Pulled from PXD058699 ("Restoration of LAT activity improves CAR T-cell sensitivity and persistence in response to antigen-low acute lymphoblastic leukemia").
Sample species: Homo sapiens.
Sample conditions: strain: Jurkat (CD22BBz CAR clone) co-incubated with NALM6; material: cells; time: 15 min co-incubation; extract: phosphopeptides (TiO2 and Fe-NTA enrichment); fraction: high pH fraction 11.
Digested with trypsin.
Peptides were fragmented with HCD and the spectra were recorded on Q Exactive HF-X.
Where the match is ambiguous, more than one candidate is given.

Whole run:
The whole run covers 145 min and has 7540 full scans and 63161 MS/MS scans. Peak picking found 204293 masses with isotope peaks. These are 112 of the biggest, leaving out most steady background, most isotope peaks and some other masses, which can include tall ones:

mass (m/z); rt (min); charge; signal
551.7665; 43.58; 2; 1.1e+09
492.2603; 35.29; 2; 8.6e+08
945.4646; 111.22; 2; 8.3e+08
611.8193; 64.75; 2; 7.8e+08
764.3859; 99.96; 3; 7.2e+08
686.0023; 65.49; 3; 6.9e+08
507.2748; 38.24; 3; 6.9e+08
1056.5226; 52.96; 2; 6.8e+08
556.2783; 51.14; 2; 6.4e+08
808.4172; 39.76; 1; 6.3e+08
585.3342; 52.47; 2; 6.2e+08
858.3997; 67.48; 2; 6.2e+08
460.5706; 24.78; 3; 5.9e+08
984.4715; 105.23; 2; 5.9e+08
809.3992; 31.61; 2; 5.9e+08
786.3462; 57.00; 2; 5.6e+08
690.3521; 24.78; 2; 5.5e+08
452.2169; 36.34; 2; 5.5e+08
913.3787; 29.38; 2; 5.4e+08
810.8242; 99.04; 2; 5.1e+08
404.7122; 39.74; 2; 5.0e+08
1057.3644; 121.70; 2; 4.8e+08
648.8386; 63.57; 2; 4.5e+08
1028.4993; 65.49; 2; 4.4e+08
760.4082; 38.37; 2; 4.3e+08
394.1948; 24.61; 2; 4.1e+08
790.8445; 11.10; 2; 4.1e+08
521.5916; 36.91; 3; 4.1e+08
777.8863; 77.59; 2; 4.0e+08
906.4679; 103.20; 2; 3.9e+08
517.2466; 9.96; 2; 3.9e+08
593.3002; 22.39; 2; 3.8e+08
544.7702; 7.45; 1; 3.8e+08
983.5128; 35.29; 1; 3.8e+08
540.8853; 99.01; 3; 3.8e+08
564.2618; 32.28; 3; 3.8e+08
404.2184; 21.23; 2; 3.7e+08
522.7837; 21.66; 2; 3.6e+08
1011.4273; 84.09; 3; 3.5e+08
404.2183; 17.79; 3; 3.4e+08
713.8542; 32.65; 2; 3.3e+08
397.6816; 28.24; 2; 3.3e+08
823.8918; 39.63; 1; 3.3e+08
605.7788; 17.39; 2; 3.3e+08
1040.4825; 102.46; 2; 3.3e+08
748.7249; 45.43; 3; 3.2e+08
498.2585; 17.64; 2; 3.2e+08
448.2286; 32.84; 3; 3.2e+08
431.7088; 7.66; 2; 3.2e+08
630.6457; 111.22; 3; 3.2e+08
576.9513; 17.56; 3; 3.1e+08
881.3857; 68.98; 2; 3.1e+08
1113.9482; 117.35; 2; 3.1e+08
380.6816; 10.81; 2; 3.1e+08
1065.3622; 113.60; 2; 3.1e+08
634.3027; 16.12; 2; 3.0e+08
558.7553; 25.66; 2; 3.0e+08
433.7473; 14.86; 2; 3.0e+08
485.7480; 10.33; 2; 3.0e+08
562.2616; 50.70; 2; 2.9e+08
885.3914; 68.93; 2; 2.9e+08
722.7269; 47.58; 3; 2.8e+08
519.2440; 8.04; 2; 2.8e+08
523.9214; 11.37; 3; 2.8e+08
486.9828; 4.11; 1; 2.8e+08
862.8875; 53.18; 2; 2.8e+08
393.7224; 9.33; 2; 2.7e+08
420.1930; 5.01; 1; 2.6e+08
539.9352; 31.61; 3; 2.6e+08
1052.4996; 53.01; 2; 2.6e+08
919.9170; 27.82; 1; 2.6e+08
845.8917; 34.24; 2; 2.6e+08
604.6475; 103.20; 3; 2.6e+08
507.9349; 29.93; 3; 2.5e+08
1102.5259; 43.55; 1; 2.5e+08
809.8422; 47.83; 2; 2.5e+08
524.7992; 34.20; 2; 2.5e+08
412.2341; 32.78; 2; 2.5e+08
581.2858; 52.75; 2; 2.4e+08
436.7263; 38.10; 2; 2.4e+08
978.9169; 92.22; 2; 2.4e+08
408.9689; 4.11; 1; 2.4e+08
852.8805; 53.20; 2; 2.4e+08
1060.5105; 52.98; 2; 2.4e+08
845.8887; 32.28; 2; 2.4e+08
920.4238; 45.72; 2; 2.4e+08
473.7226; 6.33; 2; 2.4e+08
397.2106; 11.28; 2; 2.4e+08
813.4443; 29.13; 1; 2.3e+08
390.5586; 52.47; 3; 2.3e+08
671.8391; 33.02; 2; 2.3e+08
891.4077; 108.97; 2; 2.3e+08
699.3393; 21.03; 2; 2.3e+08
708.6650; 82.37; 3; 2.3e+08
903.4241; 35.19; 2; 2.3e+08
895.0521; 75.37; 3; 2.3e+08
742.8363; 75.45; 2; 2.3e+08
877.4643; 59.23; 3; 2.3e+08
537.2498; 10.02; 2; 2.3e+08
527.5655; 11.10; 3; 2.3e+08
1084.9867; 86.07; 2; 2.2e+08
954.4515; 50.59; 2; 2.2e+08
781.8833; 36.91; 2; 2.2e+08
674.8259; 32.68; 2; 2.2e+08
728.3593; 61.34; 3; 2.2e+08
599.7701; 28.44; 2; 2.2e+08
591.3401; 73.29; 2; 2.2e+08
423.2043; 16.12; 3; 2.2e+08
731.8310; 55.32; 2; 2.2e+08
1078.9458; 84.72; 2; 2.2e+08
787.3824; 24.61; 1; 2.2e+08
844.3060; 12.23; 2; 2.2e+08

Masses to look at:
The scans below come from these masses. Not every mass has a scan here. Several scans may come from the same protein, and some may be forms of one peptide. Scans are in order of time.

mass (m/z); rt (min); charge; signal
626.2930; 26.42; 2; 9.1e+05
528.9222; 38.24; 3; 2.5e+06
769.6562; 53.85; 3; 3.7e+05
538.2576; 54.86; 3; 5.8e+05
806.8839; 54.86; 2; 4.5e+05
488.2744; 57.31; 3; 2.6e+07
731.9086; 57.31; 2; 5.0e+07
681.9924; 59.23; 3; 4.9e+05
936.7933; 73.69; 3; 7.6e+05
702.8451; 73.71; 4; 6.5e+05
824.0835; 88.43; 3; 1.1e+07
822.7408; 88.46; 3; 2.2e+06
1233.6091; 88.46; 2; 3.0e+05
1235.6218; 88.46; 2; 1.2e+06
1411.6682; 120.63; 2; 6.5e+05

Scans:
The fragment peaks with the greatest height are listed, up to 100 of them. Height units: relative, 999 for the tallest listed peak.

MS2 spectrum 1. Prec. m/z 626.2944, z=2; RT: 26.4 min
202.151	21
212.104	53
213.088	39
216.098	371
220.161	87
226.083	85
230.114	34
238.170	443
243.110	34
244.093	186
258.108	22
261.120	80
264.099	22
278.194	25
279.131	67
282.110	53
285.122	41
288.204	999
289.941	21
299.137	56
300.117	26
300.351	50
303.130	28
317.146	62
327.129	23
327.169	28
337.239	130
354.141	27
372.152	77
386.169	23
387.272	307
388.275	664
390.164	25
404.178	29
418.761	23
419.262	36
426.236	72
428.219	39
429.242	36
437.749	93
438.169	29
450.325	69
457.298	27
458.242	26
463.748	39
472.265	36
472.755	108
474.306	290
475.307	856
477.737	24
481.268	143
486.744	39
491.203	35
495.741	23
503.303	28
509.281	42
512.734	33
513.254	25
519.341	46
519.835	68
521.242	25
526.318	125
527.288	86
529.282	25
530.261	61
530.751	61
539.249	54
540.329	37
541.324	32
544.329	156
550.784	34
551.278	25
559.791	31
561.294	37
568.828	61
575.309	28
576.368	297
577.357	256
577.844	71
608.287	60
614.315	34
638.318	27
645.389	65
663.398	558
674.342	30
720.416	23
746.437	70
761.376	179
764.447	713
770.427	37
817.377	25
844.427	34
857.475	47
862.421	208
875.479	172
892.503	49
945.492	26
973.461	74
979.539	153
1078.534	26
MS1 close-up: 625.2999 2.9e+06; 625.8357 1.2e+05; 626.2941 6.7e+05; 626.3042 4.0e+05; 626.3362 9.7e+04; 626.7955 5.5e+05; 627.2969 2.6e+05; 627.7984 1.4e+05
Ion assignments: y(2) +SK(+4) at 238.170, y(3) +V at 337.239, y(4) +L at 450.325, y(6) +GS(ph) at 674.342, y(7) +S at 761.376, y(8) +T at 862.421, y(9)^2 +Q at 495.741, b(4) at 390.164, b(5) +T at 491.203, y(2)-H2O at 220.161, y(5)-H3PO4 at 519.341, y(6)-H3PO4 at 576.368, y(7)-H3PO4 at 663.398, y(8)-H3PO4 at 764.447, y(8)-H2O at 844.427, y(9)-H3PO4 at 892.503, y(9)-NH3 at 973.461, y(9)-H2O^2 at 486.744, y(10)-H3PO4 at 979.539, y(10)-H2O^2 at 530.261, y(10)-NH3^2 at 530.751, b(3)-H2O at 244.093, b(4)-H2O at 372.152, b(9)-H3PO4 at 817.377, int(SSQ-H2O) at 285.122, int(SQT-H2O) at 299.137, int(SSQ) at 303.130, int(SQT) at 317.146, int(SSQT) at 404.178
Peptide call: SSSQTSGS(ph)LVSK(+4)
Confidence: 0.98

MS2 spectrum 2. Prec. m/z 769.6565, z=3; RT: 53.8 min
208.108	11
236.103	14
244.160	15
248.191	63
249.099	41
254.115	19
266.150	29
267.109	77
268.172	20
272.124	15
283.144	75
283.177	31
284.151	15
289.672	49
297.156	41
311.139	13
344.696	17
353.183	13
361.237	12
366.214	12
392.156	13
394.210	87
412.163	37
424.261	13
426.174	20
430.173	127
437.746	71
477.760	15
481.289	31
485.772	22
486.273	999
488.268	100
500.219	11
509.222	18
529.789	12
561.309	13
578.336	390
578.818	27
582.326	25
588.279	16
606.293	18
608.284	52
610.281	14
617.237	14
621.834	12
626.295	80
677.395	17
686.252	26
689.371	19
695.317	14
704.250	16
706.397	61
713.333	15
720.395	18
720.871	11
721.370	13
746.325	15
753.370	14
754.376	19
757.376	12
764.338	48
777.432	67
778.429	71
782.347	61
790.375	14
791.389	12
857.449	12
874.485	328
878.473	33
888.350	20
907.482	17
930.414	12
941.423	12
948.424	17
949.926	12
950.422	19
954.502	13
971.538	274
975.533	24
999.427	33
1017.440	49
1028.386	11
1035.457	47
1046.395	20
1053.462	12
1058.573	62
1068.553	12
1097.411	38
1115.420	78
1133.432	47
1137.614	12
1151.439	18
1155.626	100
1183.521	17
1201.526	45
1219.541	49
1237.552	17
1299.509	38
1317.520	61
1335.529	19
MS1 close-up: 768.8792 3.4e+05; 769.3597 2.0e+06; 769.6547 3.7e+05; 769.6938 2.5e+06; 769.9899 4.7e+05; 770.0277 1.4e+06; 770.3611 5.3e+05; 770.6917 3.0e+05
Ion assignments: y(2) +PK(+4) at 248.191, y(7) at 778.429, y(8) +E at 907.482, b(2) +YF at 311.139, b(3) +D at 426.174, y(17)-H3PO4^2 at 949.926, a(2) at 283.144, y(17)-H3PO4^2 isotope at 950.422
Peptide call: YFDNK(+4)DDDS(ph)DTETSNDLPK(+4)
Confidence: 0.20
Competing matches: YFDNK(+4)DDDSDT(ph)ETSNDLPK(+4) 0.10

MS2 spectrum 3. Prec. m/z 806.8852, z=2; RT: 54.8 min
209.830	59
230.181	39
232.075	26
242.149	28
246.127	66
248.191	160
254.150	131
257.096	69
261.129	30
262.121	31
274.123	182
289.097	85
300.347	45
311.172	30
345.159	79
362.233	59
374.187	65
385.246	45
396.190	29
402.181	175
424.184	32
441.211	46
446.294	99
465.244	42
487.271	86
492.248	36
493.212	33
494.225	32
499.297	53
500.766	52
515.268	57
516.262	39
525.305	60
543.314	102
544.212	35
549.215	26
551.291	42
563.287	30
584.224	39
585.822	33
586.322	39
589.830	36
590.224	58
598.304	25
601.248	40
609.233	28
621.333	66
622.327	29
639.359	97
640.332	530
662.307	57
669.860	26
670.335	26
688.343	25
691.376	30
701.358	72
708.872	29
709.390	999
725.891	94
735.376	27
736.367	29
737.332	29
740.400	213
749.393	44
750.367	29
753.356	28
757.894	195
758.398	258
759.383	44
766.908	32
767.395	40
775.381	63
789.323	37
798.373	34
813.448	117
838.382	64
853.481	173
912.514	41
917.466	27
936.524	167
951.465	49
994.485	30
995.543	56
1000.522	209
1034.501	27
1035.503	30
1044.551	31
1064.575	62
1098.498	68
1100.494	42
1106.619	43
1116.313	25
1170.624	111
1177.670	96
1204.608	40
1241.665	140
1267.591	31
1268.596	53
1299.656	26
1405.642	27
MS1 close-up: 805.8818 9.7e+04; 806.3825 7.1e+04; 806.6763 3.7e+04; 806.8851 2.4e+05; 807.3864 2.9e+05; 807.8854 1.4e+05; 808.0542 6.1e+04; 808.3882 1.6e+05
Ion assignments: y(2) +PK(+4) at 248.191, y(3) +N at 362.233, y(4) +H at 499.297, y(6) +AS(ph) at 737.332, y(7) +T at 838.382, y(8) +I at 951.465, y(9) +M(ox) at 1098.498, y(11) +GI at 1268.596, y(12)^2 +A at 670.335, b(2) +LC(cam) at 274.123, b(3) +A at 345.159, b(4) +G at 402.181, b(5) +I at 515.268, b(6) +M(ox) at 662.307, b(7) +I at 775.381, y(2)-H2O at 230.181, y(6)-H3PO4 at 639.359, y(7)-H3PO4 at 740.400, y(8)-H3PO4 at 853.481, y(9)-H3PO4 at 1000.522, y(9)-CH4SO at 1034.501, y(9)-H3PO4^2 at 500.766, y(11)-H3PO4 at 1170.624, y(11)-CH4SO at 1204.608, y(11)-H3PO4^2 at 585.822, y(12)-H3PO4 at 1241.665, y(12)-H3PO4^2 at 621.333, y(13)-H3PO4^2 at 701.358, b(6)-CH4SO at 598.304, b(12)-H3PO4 at 1267.591, a(2) at 246.127, a(4) at 374.187, a(5) at 487.271, precursor-H3PO4^2 at 757.894, precursor-NH3^2 at 798.373, int(AGI) at 242.149, int(C(cam)AG) at 289.097, y(11)-H3PO4^2 isotope at 586.322, precursor-H3PO4^2 isotope at 758.398, y(9)-CH4SO isotope at 1035.503
Peptide call: LC(cam)AGIM(ox)ITAS(ph)HNPK(+4)
Confidence: 0.95

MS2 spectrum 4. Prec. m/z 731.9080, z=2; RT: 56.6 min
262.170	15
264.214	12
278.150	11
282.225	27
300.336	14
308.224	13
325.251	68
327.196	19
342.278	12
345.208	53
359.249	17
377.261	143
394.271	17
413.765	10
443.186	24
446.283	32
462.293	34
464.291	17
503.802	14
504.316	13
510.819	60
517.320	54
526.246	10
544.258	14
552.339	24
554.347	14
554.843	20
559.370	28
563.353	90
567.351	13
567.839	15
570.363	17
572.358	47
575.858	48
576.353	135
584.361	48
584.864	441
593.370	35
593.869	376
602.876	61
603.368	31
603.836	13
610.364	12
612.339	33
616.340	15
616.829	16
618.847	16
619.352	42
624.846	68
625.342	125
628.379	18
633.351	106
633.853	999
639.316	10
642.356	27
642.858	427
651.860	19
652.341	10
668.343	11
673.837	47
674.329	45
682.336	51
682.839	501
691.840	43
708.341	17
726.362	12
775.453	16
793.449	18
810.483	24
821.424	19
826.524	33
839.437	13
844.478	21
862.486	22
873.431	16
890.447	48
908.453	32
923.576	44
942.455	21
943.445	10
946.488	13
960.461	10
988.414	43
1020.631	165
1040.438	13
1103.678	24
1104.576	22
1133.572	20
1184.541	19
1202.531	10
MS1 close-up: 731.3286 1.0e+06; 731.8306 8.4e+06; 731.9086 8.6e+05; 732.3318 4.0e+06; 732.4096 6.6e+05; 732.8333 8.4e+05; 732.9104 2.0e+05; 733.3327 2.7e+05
Ion assignments: y(5) at 517.320, y(8) +PLV at 826.524, y(8)^2 at 413.765, y(9) +P at 923.576, y(9)^2 at 462.293, y(10) +P at 1020.631, y(10)^2 at 510.819, b(2) +K(+4)E at 262.170, b(3) +T(ph) at 443.186, b(8) at 946.488, y(11)-H3PO4^2 at 552.339, b(3)-H3PO4 at 345.208
Peptide call: K(+4)ET(ph)PPPLVPPAAR(+6)
Confidence: 0.35

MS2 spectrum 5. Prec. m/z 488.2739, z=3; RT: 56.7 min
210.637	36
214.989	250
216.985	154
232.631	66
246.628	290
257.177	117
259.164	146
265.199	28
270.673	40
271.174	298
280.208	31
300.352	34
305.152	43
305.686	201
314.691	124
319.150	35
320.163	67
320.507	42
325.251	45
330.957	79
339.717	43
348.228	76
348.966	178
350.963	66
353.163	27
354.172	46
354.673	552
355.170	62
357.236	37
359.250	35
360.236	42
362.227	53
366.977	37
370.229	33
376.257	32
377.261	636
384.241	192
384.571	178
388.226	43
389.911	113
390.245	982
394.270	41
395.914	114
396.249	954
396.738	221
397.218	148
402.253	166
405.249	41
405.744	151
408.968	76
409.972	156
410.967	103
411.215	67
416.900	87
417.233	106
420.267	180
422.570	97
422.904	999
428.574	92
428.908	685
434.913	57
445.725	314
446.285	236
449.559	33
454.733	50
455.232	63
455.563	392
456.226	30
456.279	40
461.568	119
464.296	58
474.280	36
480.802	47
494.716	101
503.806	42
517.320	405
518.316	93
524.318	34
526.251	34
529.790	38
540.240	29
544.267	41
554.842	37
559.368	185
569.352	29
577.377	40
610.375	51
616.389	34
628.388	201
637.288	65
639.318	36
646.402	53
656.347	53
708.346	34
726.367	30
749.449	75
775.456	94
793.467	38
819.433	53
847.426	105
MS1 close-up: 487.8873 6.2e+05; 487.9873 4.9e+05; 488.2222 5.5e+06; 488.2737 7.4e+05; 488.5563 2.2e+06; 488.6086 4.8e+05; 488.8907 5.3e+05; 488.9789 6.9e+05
Ion assignments: nothing assigned
Peptide call: none found

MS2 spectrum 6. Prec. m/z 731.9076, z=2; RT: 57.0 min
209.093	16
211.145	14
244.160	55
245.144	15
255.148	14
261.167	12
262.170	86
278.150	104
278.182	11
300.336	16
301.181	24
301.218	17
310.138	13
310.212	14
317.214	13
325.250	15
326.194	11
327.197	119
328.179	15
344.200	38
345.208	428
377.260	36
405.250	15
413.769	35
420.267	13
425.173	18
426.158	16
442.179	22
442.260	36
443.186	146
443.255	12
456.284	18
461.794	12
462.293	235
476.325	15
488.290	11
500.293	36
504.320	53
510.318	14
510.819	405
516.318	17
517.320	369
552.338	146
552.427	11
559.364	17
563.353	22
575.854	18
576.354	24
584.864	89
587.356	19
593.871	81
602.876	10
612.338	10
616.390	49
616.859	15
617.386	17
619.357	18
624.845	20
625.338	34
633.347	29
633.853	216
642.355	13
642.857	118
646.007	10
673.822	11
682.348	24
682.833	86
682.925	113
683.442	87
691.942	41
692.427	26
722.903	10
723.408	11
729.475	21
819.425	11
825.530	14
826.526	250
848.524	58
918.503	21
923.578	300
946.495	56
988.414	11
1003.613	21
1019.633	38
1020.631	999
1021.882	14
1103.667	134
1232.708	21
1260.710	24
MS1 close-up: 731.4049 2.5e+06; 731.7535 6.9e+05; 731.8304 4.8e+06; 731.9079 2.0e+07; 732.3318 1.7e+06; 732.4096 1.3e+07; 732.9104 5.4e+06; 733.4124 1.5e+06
Ion assignments: y(4) at 420.267, y(5) +P at 517.320, y(6) +V at 616.390, y(7) +L at 729.475, y(8) +P at 826.526, y(8)^2 at 413.769, y(9) +P at 923.578, y(9)^2 at 462.293, y(10) +P at 1020.631, y(10)^2 at 510.819, b(2) +K(+4)E at 262.170, b(3) +T(ph) at 443.186, b(8) at 946.495, y(5)-NH3 at 500.293, y(8)-NH3^2 at 405.250, y(10)-NH3 at 1003.613, y(11)-H3PO4 at 1103.667, y(11)-H3PO4^2 at 552.338, y(12)-H3PO4 at 1232.708, y(12)-H3PO4^2 at 616.859, b(2)-H2O at 244.160, b(2)-NH3 at 245.144, b(3)-H3PO4 at 345.208, b(3)-H2O at 425.173, b(3)-NH3 at 426.158, b(4)-H3PO4 at 442.260, b(8)-H3PO4 at 848.524, a(8) at 918.503, precursor-H3PO4^2 at 682.925, precursor-H2O^2 at 722.903, int(PL) at 211.145, int(PLV) at 310.212, int(PPPLV) at 504.320, precursor-H2O^2 isotope at 723.408
Peptide call: K(+4)ET(ph)PPPLVPPAAR(+6)
Confidence: 0.99

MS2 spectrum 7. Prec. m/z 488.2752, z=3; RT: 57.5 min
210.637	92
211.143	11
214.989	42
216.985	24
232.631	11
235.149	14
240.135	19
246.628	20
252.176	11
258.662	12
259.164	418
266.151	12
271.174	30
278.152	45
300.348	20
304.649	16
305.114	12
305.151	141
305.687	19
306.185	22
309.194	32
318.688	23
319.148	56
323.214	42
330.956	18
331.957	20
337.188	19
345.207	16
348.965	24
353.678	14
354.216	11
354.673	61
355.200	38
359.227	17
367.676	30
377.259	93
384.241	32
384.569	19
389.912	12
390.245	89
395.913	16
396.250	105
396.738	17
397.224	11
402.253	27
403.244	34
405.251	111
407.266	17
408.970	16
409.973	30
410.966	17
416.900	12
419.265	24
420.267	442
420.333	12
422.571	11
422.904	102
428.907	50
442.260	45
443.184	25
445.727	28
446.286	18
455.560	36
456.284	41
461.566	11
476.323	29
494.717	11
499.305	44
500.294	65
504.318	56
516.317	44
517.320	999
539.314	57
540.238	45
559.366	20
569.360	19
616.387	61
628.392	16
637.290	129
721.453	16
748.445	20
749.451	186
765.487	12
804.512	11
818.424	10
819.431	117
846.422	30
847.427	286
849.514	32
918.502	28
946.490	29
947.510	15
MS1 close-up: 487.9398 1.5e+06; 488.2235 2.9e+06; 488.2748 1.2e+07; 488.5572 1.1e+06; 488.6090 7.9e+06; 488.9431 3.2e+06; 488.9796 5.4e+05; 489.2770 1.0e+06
Same neutral mass as scan 6, at another charge and at about the same time. Shared peaks include that scan's b(3), b(8), y(4), y(5) and y(6).
Ion assignments: y(2) +AR(+6) at 252.176, y(3) +A at 323.214, y(4) +P at 420.267, y(4)^2 at 210.637, y(5) +P at 517.320, y(5)^2 at 259.164, y(6) +V at 616.387, b(3) +K(+4)ET(ph) at 443.184, b(4) +P at 540.238, b(5) +P at 637.290, b(5)^2 at 319.148, b(6)^2 +P at 367.676, b(7) +L at 847.427, b(8) +V at 946.490, y(2)-NH3 at 235.149, y(3)-NH3 at 306.185, y(4)-H2O at 402.253, y(4)-NH3 at 403.244, y(5)-NH3 at 500.294, y(8)-NH3^2 at 405.251, b(3)-H3PO4 at 345.207, b(4)-H3PO4 at 442.260, b(5)-H3PO4 at 539.314, b(6)-H3PO4^2 at 318.688, b(7)-H3PO4 at 749.451, a(7) at 819.431, a(8) at 918.502, int(PL) at 211.143, int(PAA) at 240.135, int(PPA) at 266.151, int(PPAA) at 337.188, int(PPLV) at 407.266, int(PPPLV) at 504.318
Peptide call: K(+4)ET(ph)PPPLVPPAAR(+6)
Confidence: 0.99

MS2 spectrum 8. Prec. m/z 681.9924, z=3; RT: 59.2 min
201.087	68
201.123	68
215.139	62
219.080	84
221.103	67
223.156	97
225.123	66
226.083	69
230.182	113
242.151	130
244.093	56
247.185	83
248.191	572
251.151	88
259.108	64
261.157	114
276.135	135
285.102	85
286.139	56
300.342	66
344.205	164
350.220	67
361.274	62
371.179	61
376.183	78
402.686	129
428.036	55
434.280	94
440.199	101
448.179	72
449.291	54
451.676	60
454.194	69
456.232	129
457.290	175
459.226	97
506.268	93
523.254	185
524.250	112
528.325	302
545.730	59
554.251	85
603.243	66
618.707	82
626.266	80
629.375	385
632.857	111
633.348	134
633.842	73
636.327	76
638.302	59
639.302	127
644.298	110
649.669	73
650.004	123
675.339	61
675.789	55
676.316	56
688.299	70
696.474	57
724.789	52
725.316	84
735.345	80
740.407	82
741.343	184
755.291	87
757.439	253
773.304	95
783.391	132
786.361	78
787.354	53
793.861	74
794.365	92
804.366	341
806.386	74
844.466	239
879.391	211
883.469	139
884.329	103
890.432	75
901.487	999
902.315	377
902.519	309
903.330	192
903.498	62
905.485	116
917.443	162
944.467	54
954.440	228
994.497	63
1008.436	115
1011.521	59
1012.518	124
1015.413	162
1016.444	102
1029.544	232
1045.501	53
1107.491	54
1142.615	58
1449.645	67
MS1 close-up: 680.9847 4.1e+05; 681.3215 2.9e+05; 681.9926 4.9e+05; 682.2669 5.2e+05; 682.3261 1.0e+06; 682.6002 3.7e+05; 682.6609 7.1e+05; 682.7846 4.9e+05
Ion assignments: y(2) +YR(+6) at 344.205, y(3) +L at 457.290, y(4) +A at 528.325, y(5) +T at 629.375, y(6) +Q at 757.439, y(7) +S at 844.466, y(8) +G at 901.487, y(9) +Q at 1029.544, y(10) +L at 1142.615, b(7) at 773.304, b(8)^2 +E at 451.676, b(9) +L at 1015.413, y(6)-NH3 at 740.407, y(8)-H2O at 883.469, y(9)-H2O at 1011.521, y(9)-NH3 at 1012.518, y(9)-H2O^2 at 506.268, b(7)-H2O at 755.291, b(8)-H3PO4 at 804.366, b(8)-H2O at 884.329, b(8)-H3PO4^2 at 402.686, b(9)-H3PO4 at 917.443, b(9)-H3PO4^2 at 459.226, b(10)-H3PO4 at 1045.501, b(10)-H3PO4^2 at 523.254, precursor-NH3^3 at 676.316
Peptide call: S(ph)PNHGTVELQGSQTALYR(+6)
Confidence: 0.95
Competing matches: SPNHGT(ph)VELQGSQTALYR(+6) 0.05

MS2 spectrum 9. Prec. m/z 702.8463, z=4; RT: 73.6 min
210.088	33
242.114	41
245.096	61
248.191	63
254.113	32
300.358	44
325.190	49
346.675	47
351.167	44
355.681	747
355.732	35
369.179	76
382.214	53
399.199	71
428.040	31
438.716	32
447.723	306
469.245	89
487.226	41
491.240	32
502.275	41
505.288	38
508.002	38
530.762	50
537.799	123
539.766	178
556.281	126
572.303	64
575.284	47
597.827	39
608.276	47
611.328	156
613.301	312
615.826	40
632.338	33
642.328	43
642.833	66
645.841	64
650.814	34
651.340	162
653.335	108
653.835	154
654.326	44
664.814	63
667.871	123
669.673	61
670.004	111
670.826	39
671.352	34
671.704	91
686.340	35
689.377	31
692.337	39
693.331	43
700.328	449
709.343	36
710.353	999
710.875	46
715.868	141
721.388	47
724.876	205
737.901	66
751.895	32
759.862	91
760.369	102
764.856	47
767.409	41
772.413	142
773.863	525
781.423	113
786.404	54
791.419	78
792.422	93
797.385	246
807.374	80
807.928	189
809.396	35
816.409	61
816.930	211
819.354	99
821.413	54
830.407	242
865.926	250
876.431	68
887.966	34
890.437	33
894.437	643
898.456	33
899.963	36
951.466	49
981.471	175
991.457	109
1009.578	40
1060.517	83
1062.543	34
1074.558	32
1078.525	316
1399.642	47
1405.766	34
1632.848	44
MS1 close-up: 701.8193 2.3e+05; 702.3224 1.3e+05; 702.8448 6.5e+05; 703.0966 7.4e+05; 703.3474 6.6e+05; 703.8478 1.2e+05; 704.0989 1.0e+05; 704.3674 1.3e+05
Ion assignments: y(3) +GSR(+6) at 325.190, y(4) +G at 382.214, y(5) +S at 469.245, y(6) +S at 556.281, y(7) +G at 613.301, y(8) +P at 710.353, y(8)^2 at 355.681, y(9) +S at 797.385, y(9)^2 at 399.199, y(10) +P at 894.437, y(10)^2 at 447.723, y(11) +S at 981.471, y(11)^2 at 491.240, y(12) +P at 1078.525, y(12)^2 at 539.766, y(13)^2 +A at 575.284, y(19)^2 at 898.456, b(7) at 819.354, b(11)^2 at 608.276, b(12)^2 +L at 664.814, b(13) +A at 1399.642, b(13)^2 at 700.328, b(14)^2 +F at 773.863, b(15)^2 +L at 830.407, b(16)^2 +A at 865.926, y(8)-H2O at 692.337, y(8)-NH3 at 693.331, y(8)-H2O^2 at 346.675, y(10)-H2O at 876.431, y(10)-H2O^2 at 438.716, y(12)-H2O at 1060.517, y(12)-H2O^2 at 530.762, b(7)-H3PO4 at 721.388, b(12)-H3PO4^2 at 615.826, b(13)-H3PO4^2 at 651.340, b(14)-H3PO4^2 at 724.876, b(14)-H2O^2 at 764.856, b(15)-H3PO4^2 at 781.423, b(16)-H3PO4 at 1632.848, b(16)-H3PO4^2 at 816.930, int(SPG) at 242.114, int(PSPS) at 369.179
Peptide call: ASS(ph)PPR(+6)HPPSDLAFLAPSPSPGSSGGSR(+6)
Confidence: 0.70
Competing matches: AS(ph)SPPR(+6)HPPSDLAFLAPSPSPGSSGGSR(+6) 0.25

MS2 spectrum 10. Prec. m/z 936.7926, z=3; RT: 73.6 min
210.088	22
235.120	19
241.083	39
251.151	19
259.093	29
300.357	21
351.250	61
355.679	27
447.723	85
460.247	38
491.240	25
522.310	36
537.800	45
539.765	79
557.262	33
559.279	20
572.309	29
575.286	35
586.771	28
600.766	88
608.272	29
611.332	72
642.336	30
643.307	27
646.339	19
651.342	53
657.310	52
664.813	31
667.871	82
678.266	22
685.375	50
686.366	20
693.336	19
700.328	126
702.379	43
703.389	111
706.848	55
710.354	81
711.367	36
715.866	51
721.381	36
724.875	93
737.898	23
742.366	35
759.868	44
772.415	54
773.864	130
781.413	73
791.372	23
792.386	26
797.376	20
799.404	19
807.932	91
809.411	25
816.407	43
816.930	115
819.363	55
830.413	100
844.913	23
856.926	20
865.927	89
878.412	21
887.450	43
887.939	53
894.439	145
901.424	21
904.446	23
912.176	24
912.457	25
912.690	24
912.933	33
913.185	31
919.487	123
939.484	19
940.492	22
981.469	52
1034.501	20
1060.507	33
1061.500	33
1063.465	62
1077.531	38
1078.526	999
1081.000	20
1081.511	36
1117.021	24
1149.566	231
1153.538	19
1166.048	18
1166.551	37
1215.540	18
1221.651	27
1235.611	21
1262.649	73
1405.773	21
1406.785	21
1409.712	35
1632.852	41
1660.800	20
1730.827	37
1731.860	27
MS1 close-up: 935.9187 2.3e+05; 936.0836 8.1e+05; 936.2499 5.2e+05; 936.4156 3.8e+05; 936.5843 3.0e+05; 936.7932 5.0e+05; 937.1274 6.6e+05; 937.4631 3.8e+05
Ion assignments: y(8) at 710.354, y(8)^2 at 355.679, y(9) +S at 797.376, y(10) +P at 894.439, y(10)^2 at 447.723, y(11) +S at 981.469, y(11)^2 at 491.240, y(12) +P at 1078.526, y(12)^2 at 539.765, y(13) +A at 1149.566, y(13)^2 at 575.286, y(14) +L at 1262.649, y(15) +F at 1409.712, b(7) at 819.363, b(11) at 1215.540, b(11)^2 at 608.272, b(12)^2 +L at 664.813, b(13)^2 +A at 700.328, b(14)^2 +F at 773.864, b(15)^2 +L at 830.413, b(16) +A at 1730.827, b(16)^2 at 865.927, y(8)-NH3 at 693.336, y(12)-H2O at 1060.507, y(12)-NH3 at 1061.500, b(7)-H3PO4 at 721.381, b(11)-H3PO4^2 at 559.279, b(13)-H3PO4^2 at 651.342, b(14)-H3PO4^2 at 724.875, b(15)-H3PO4^2 at 781.413, b(16)-H3PO4 at 1632.852, b(16)-H3PO4^2 at 816.930, b(16)-H2O^2 at 856.926, a(7) at 791.372, int(HP) at 235.120
Peptide call: ASS(ph)PPR(+6)HPPSDLAFLAPSPSPGSSGGSR(+6)
Confidence: 0.65
Competing matches: AS(ph)SPPR(+6)HPPSDLAFLAPSPSPGSSGGSR(+6) 0.25

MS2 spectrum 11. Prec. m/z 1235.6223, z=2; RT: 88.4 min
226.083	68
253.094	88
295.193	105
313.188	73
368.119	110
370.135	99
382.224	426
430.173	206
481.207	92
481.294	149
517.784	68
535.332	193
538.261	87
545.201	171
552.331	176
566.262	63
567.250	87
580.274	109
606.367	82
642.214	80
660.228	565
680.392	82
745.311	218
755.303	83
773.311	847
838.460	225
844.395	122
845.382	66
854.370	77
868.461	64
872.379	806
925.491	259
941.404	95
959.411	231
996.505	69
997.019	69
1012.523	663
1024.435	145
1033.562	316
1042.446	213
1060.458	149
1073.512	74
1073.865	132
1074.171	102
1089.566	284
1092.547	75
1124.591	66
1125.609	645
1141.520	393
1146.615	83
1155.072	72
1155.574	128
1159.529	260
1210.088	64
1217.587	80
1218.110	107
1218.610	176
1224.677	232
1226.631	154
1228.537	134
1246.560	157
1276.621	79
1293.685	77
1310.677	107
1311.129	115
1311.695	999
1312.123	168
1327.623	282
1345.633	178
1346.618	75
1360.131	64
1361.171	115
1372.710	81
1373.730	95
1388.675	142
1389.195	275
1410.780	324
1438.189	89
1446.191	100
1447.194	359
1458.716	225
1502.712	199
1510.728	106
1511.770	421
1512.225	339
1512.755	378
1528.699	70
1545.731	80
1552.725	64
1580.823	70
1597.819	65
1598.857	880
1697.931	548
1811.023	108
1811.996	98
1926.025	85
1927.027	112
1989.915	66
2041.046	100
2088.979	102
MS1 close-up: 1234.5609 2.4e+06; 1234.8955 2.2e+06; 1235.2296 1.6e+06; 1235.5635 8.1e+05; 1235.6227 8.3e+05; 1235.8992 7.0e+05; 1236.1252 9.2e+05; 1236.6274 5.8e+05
Ion assignments: y(3) +GSK(+4) at 295.193, y(4) +S at 382.224, y(5) +V at 481.294, y(6) +A at 552.331, y(7) +Q at 680.392, y(9) +GT at 838.460, y(10) +S at 925.491, y(11) +S at 1012.523, y(12) +L at 1125.609, y(13) +V at 1224.677, y(14) +S at 1311.695, y(15) +V at 1410.780, y(17) +ST at 1598.857, y(18) +V at 1697.931, y(19) +I at 1811.023, y(20) +D at 1926.025, y(21) +D at 2041.046, y(22)^2 +H at 1089.566, b(3) +YEH at 430.173, b(4) +D at 545.201, b(5) +D at 660.228, b(6) +I at 773.311, b(7) +V at 872.379, b(8) +S at 959.411, b(9) +T at 1060.458, b(10) +V at 1159.529, b(11) +S at 1246.560, b(12) +V at 1345.633, b(13) +L at 1458.716, b(14) +S at 1545.731, y(14)-H2O at 1293.685, b(5)-H2O at 642.214, b(6)-H2O at 755.303, b(7)-H2O at 854.370, b(8)-H2O at 941.404, b(9)-H2O at 1042.446, b(10)-H2O at 1141.520, b(11)-H2O at 1228.537, b(12)-H2O at 1327.623, int(HD) at 253.094, int(HDD) at 368.119, int(HDDI) at 481.207, y(20) isotope at 1927.027
Peptide call: YEHDDIVSTVSVLSSGTQAVSGSK(+4)
Confidence: 0.99

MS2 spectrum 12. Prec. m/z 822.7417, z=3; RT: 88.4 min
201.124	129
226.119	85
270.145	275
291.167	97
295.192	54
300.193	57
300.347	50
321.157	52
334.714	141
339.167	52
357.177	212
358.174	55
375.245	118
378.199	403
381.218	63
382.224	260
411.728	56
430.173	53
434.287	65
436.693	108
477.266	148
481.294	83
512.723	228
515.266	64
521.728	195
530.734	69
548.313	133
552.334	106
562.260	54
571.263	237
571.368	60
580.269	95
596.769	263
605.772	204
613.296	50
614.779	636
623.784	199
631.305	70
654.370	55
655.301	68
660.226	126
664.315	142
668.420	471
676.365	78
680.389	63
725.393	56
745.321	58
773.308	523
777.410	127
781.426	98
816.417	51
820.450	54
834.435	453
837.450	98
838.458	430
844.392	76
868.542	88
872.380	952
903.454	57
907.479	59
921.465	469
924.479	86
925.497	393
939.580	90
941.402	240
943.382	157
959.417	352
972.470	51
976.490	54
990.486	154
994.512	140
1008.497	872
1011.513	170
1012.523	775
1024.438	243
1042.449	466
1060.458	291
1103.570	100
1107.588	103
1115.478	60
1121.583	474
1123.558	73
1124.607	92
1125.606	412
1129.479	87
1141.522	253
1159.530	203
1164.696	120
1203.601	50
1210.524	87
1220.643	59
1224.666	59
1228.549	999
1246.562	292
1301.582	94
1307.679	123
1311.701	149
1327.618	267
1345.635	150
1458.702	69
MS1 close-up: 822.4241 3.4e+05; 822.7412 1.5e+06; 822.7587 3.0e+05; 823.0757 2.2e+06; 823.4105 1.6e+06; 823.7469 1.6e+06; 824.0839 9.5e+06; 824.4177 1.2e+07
Against scan 11, the neutral mass is about 4.03 Da lighter. Recurring here: that scan's b(6), b(7), b(8), b(9), b(10), b(11), b(12) and b(13). Moved by the same mass: that scan's y(3) to 291.167, y(4) to 378.199, y(5) to 477.266, y(6) to 548.313, y(7) to 676.365.
Ion assignments: y(3) +GSK at 291.167, y(4) +S at 378.199, y(5) +V at 477.266, y(6) +A at 548.313, y(7) +Q at 676.365, y(8) +T at 777.410, y(9) +G at 834.435, y(10) +S at 921.465, y(11) +S at 1008.497, y(12) +L at 1121.583, y(13) +V at 1220.643, y(14) +S at 1307.679, b(3) +YEH at 430.173, b(5) +DD at 660.226, b(6) +I at 773.308, b(7) +V at 872.380, b(7)^2 at 436.693, b(8) +S at 959.417, b(9) +T at 1060.458, b(9)^2 at 530.734, b(10) +V at 1159.530, b(10)^2 at 580.269, b(11) +S at 1246.562, b(11)^2 at 623.784, b(12) +V at 1345.635, b(13) +L at 1458.702, y(9)-H2O at 816.417, y(10)-H2O at 903.454, y(11)-H2O at 990.486, y(12)-H2O at 1103.570, y(18)-H2O^2 at 838.458, b(8)-H2O at 941.402, b(9)-H2O at 1042.449, b(9)-H2O^2 at 521.728, b(10)-H2O at 1141.522, b(10)-H2O^2 at 571.263, b(11)-H2O at 1228.549, b(11)-H2O^2 at 614.779, b(12)-H2O at 1327.618, b(12)-H2O^2 at 664.315, a(6) at 745.321, int(TV) at 201.124, int(IVS) at 300.193, int(GTQA) at 358.174
Peptide call: YEHDDIVSTVSVLSSGTQAVSGSK
Confidence: 0.99

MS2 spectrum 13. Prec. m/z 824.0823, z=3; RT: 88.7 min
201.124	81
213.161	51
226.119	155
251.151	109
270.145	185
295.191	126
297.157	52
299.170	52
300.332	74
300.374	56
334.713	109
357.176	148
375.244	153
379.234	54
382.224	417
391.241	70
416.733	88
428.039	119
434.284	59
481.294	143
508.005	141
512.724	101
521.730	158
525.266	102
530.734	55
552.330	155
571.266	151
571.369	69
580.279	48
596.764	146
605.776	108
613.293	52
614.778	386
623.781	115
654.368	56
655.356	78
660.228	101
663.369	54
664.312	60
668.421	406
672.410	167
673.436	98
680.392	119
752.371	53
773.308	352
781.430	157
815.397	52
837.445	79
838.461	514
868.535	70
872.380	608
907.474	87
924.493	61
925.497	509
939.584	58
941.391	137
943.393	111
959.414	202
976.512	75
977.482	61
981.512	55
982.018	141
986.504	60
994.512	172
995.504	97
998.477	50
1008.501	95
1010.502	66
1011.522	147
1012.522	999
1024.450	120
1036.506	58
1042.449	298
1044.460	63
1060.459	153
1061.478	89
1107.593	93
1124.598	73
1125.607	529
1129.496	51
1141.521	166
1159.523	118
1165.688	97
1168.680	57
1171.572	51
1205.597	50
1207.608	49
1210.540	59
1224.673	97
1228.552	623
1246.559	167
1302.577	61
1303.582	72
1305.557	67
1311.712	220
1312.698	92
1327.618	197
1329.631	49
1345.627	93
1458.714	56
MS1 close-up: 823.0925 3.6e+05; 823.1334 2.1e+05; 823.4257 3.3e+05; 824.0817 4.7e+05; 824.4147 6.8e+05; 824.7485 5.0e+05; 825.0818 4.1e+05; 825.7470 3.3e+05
Same neutral mass as scan 11, in a different charge state and at about the same time. Recurring here: that scan's y(6), y(7), y(9), y(10), y(11), y(12), y(13) and y(14).
Ion assignments: y(3) +GSK(+4) at 295.191, y(4) +S at 382.224, y(5) +V at 481.294, y(6) +A at 552.330, y(7) +Q at 680.392, y(8) +T at 781.430, y(9) +G at 838.461, y(10) +S at 925.497, y(11) +S at 1012.522, y(12) +L at 1125.607, y(13) +V at 1224.673, y(14) +S at 1311.712, b(5) at 660.228, b(6) +I at 773.308, b(7) +V at 872.380, b(8) +S at 959.414, b(9) +T at 1060.459, b(9)^2 at 530.734, b(10) +V at 1159.523, b(11) +S at 1246.559, b(11)^2 at 623.781, b(12) +V at 1345.627, b(13) +L at 1458.714, y(7)-NH3 at 663.369, y(10)-H2O at 907.474, y(11)-H2O at 994.512, y(11)-NH3 at 995.504, y(12)-H2O at 1107.593, b(9)-H2O at 1042.449, b(9)-H2O^2 at 521.730, b(10)-H2O at 1141.521, b(10)-H2O^2 at 571.266, b(11)-H2O at 1228.552, b(11)-H2O^2 at 614.778, b(12)-H2O at 1327.618, b(12)-H2O^2 at 664.312, b(20)-NH3^2 at 1036.506, int(TV) at 201.124, int(IV) at 213.161, int(QAV) at 299.170
Peptide call: YEHDDIVSTVSVLSSGTQAVSGSK(+4)
Confidence: 0.99

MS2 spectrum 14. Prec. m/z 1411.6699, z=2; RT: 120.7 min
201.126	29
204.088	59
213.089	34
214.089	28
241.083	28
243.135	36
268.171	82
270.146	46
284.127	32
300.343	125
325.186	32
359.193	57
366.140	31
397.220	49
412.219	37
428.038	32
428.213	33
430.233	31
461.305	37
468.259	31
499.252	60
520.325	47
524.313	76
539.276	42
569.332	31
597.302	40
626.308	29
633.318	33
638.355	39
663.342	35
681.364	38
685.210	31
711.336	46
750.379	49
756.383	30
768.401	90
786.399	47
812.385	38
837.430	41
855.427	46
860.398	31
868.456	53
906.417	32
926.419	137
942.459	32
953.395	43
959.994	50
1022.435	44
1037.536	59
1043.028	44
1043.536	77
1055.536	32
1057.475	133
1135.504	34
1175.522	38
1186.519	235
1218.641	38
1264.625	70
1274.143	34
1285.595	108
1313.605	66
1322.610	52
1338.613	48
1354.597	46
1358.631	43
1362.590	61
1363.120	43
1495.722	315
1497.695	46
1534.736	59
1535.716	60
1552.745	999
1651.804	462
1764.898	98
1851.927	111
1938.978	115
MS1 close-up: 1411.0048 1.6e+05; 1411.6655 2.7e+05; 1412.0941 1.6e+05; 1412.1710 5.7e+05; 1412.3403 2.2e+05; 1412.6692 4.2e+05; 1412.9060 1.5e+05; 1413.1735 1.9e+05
Ion assignments: y(2) +SR(+6) at 268.171, y(3) +E at 397.220, y(4) +A at 468.259, y(5) +E at 597.302, y(6) +N at 711.336, y(7) +T at 812.385, y(8) +N at 926.419, y(9) +M at 1057.475, y(10) +E at 1186.519, y(11) +V at 1285.595, y(13) +PL at 1495.722, y(14) +G at 1552.745, y(15) +V at 1651.804, y(16) +I at 1764.898, y(17) +S at 1851.927, y(18) +S at 1938.978, b(4) at 359.193, b(5) +A at 430.233, y(14)-H2O at 1534.736, y(14)-NH3 at 1535.716, b(3)-H2O at 270.146, b(5)-H2O at 412.219, b(6)-H3PO4 at 499.252, b(9)-H3PO4 at 786.399, b(10)-H2O at 953.395, int(SL) at 201.126
Peptide call: SSLAAS(ph)SSLSSIVGPLVEMNTNEAESR(+6)
Confidence: 0.45
Competing matches: SSLAASSS(ph)LSSIVGPLVEMNTNEAESR(+6) 0.30; SSLAASS(ph)SLSSIVGPLVEMNTNEAESR(+6) 0.20

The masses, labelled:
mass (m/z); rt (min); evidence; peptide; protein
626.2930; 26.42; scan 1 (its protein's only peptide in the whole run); SSSQTSGS(ph)LVSK(+4); CDKN2AIP (rests on one peptide)
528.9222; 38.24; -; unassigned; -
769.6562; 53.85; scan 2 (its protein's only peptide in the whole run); YFDNK(+4)DDDS(ph)DTETSNDLPK(+4) (only a guess); ZNF639, if the peptide is right (rests on one peptide)
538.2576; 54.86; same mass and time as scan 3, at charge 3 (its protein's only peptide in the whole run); LC(cam)AGIM(ox)ITAS(ph)HNPK(+4); PGM2 (rests on one peptide)
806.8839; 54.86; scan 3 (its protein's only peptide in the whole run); LC(cam)AGIM(ox)ITAS(ph)HNPK(+4); PGM2 (rests on one peptide)
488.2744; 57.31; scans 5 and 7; K(+4)ET(ph)PPPLVPPAAR(+6); WDR77
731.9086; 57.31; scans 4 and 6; K(+4)ET(ph)PPPLVPPAAR(+6); WDR77
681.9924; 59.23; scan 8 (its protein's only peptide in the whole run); S(ph)PNHGTVELQGSQTALYR(+6) (site uncertain); PKP4 (rests on one peptide)
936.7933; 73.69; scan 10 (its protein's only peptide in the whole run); ASS(ph)PPR(+6)HPPSDLAFLAPSPSPGSSGGSR(+6) (site uncertain); TRIOBP (rests on one peptide)
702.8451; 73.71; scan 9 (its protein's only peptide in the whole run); ASS(ph)PPR(+6)HPPSDLAFLAPSPSPGSSGGSR(+6) (site uncertain); TRIOBP (rests on one peptide)
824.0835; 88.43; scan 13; YEHDDIVSTVSVLSSGTQAVSGSK(+4); WDR77
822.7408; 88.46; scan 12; YEHDDIVSTVSVLSSGTQAVSGSK; WDR77
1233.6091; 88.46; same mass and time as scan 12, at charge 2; YEHDDIVSTVSVLSSGTQAVSGSK; WDR77
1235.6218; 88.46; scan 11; YEHDDIVSTVSVLSSGTQAVSGSK(+4); WDR77
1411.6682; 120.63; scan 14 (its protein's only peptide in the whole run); SSLAAS(ph)SSLSSIVGPLVEMNTNEAESR(+6) (site uncertain); MKRN4P (rests on one peptide)

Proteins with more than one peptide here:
- Scans 6, 7, 11, 12 and 13: 2 peptides of Methylosome protein WDR77 (WDR77, Q9BQA1). These scans cover residues 3-15 and 122-145 of its 342 residues. Scan 4 may belong here too.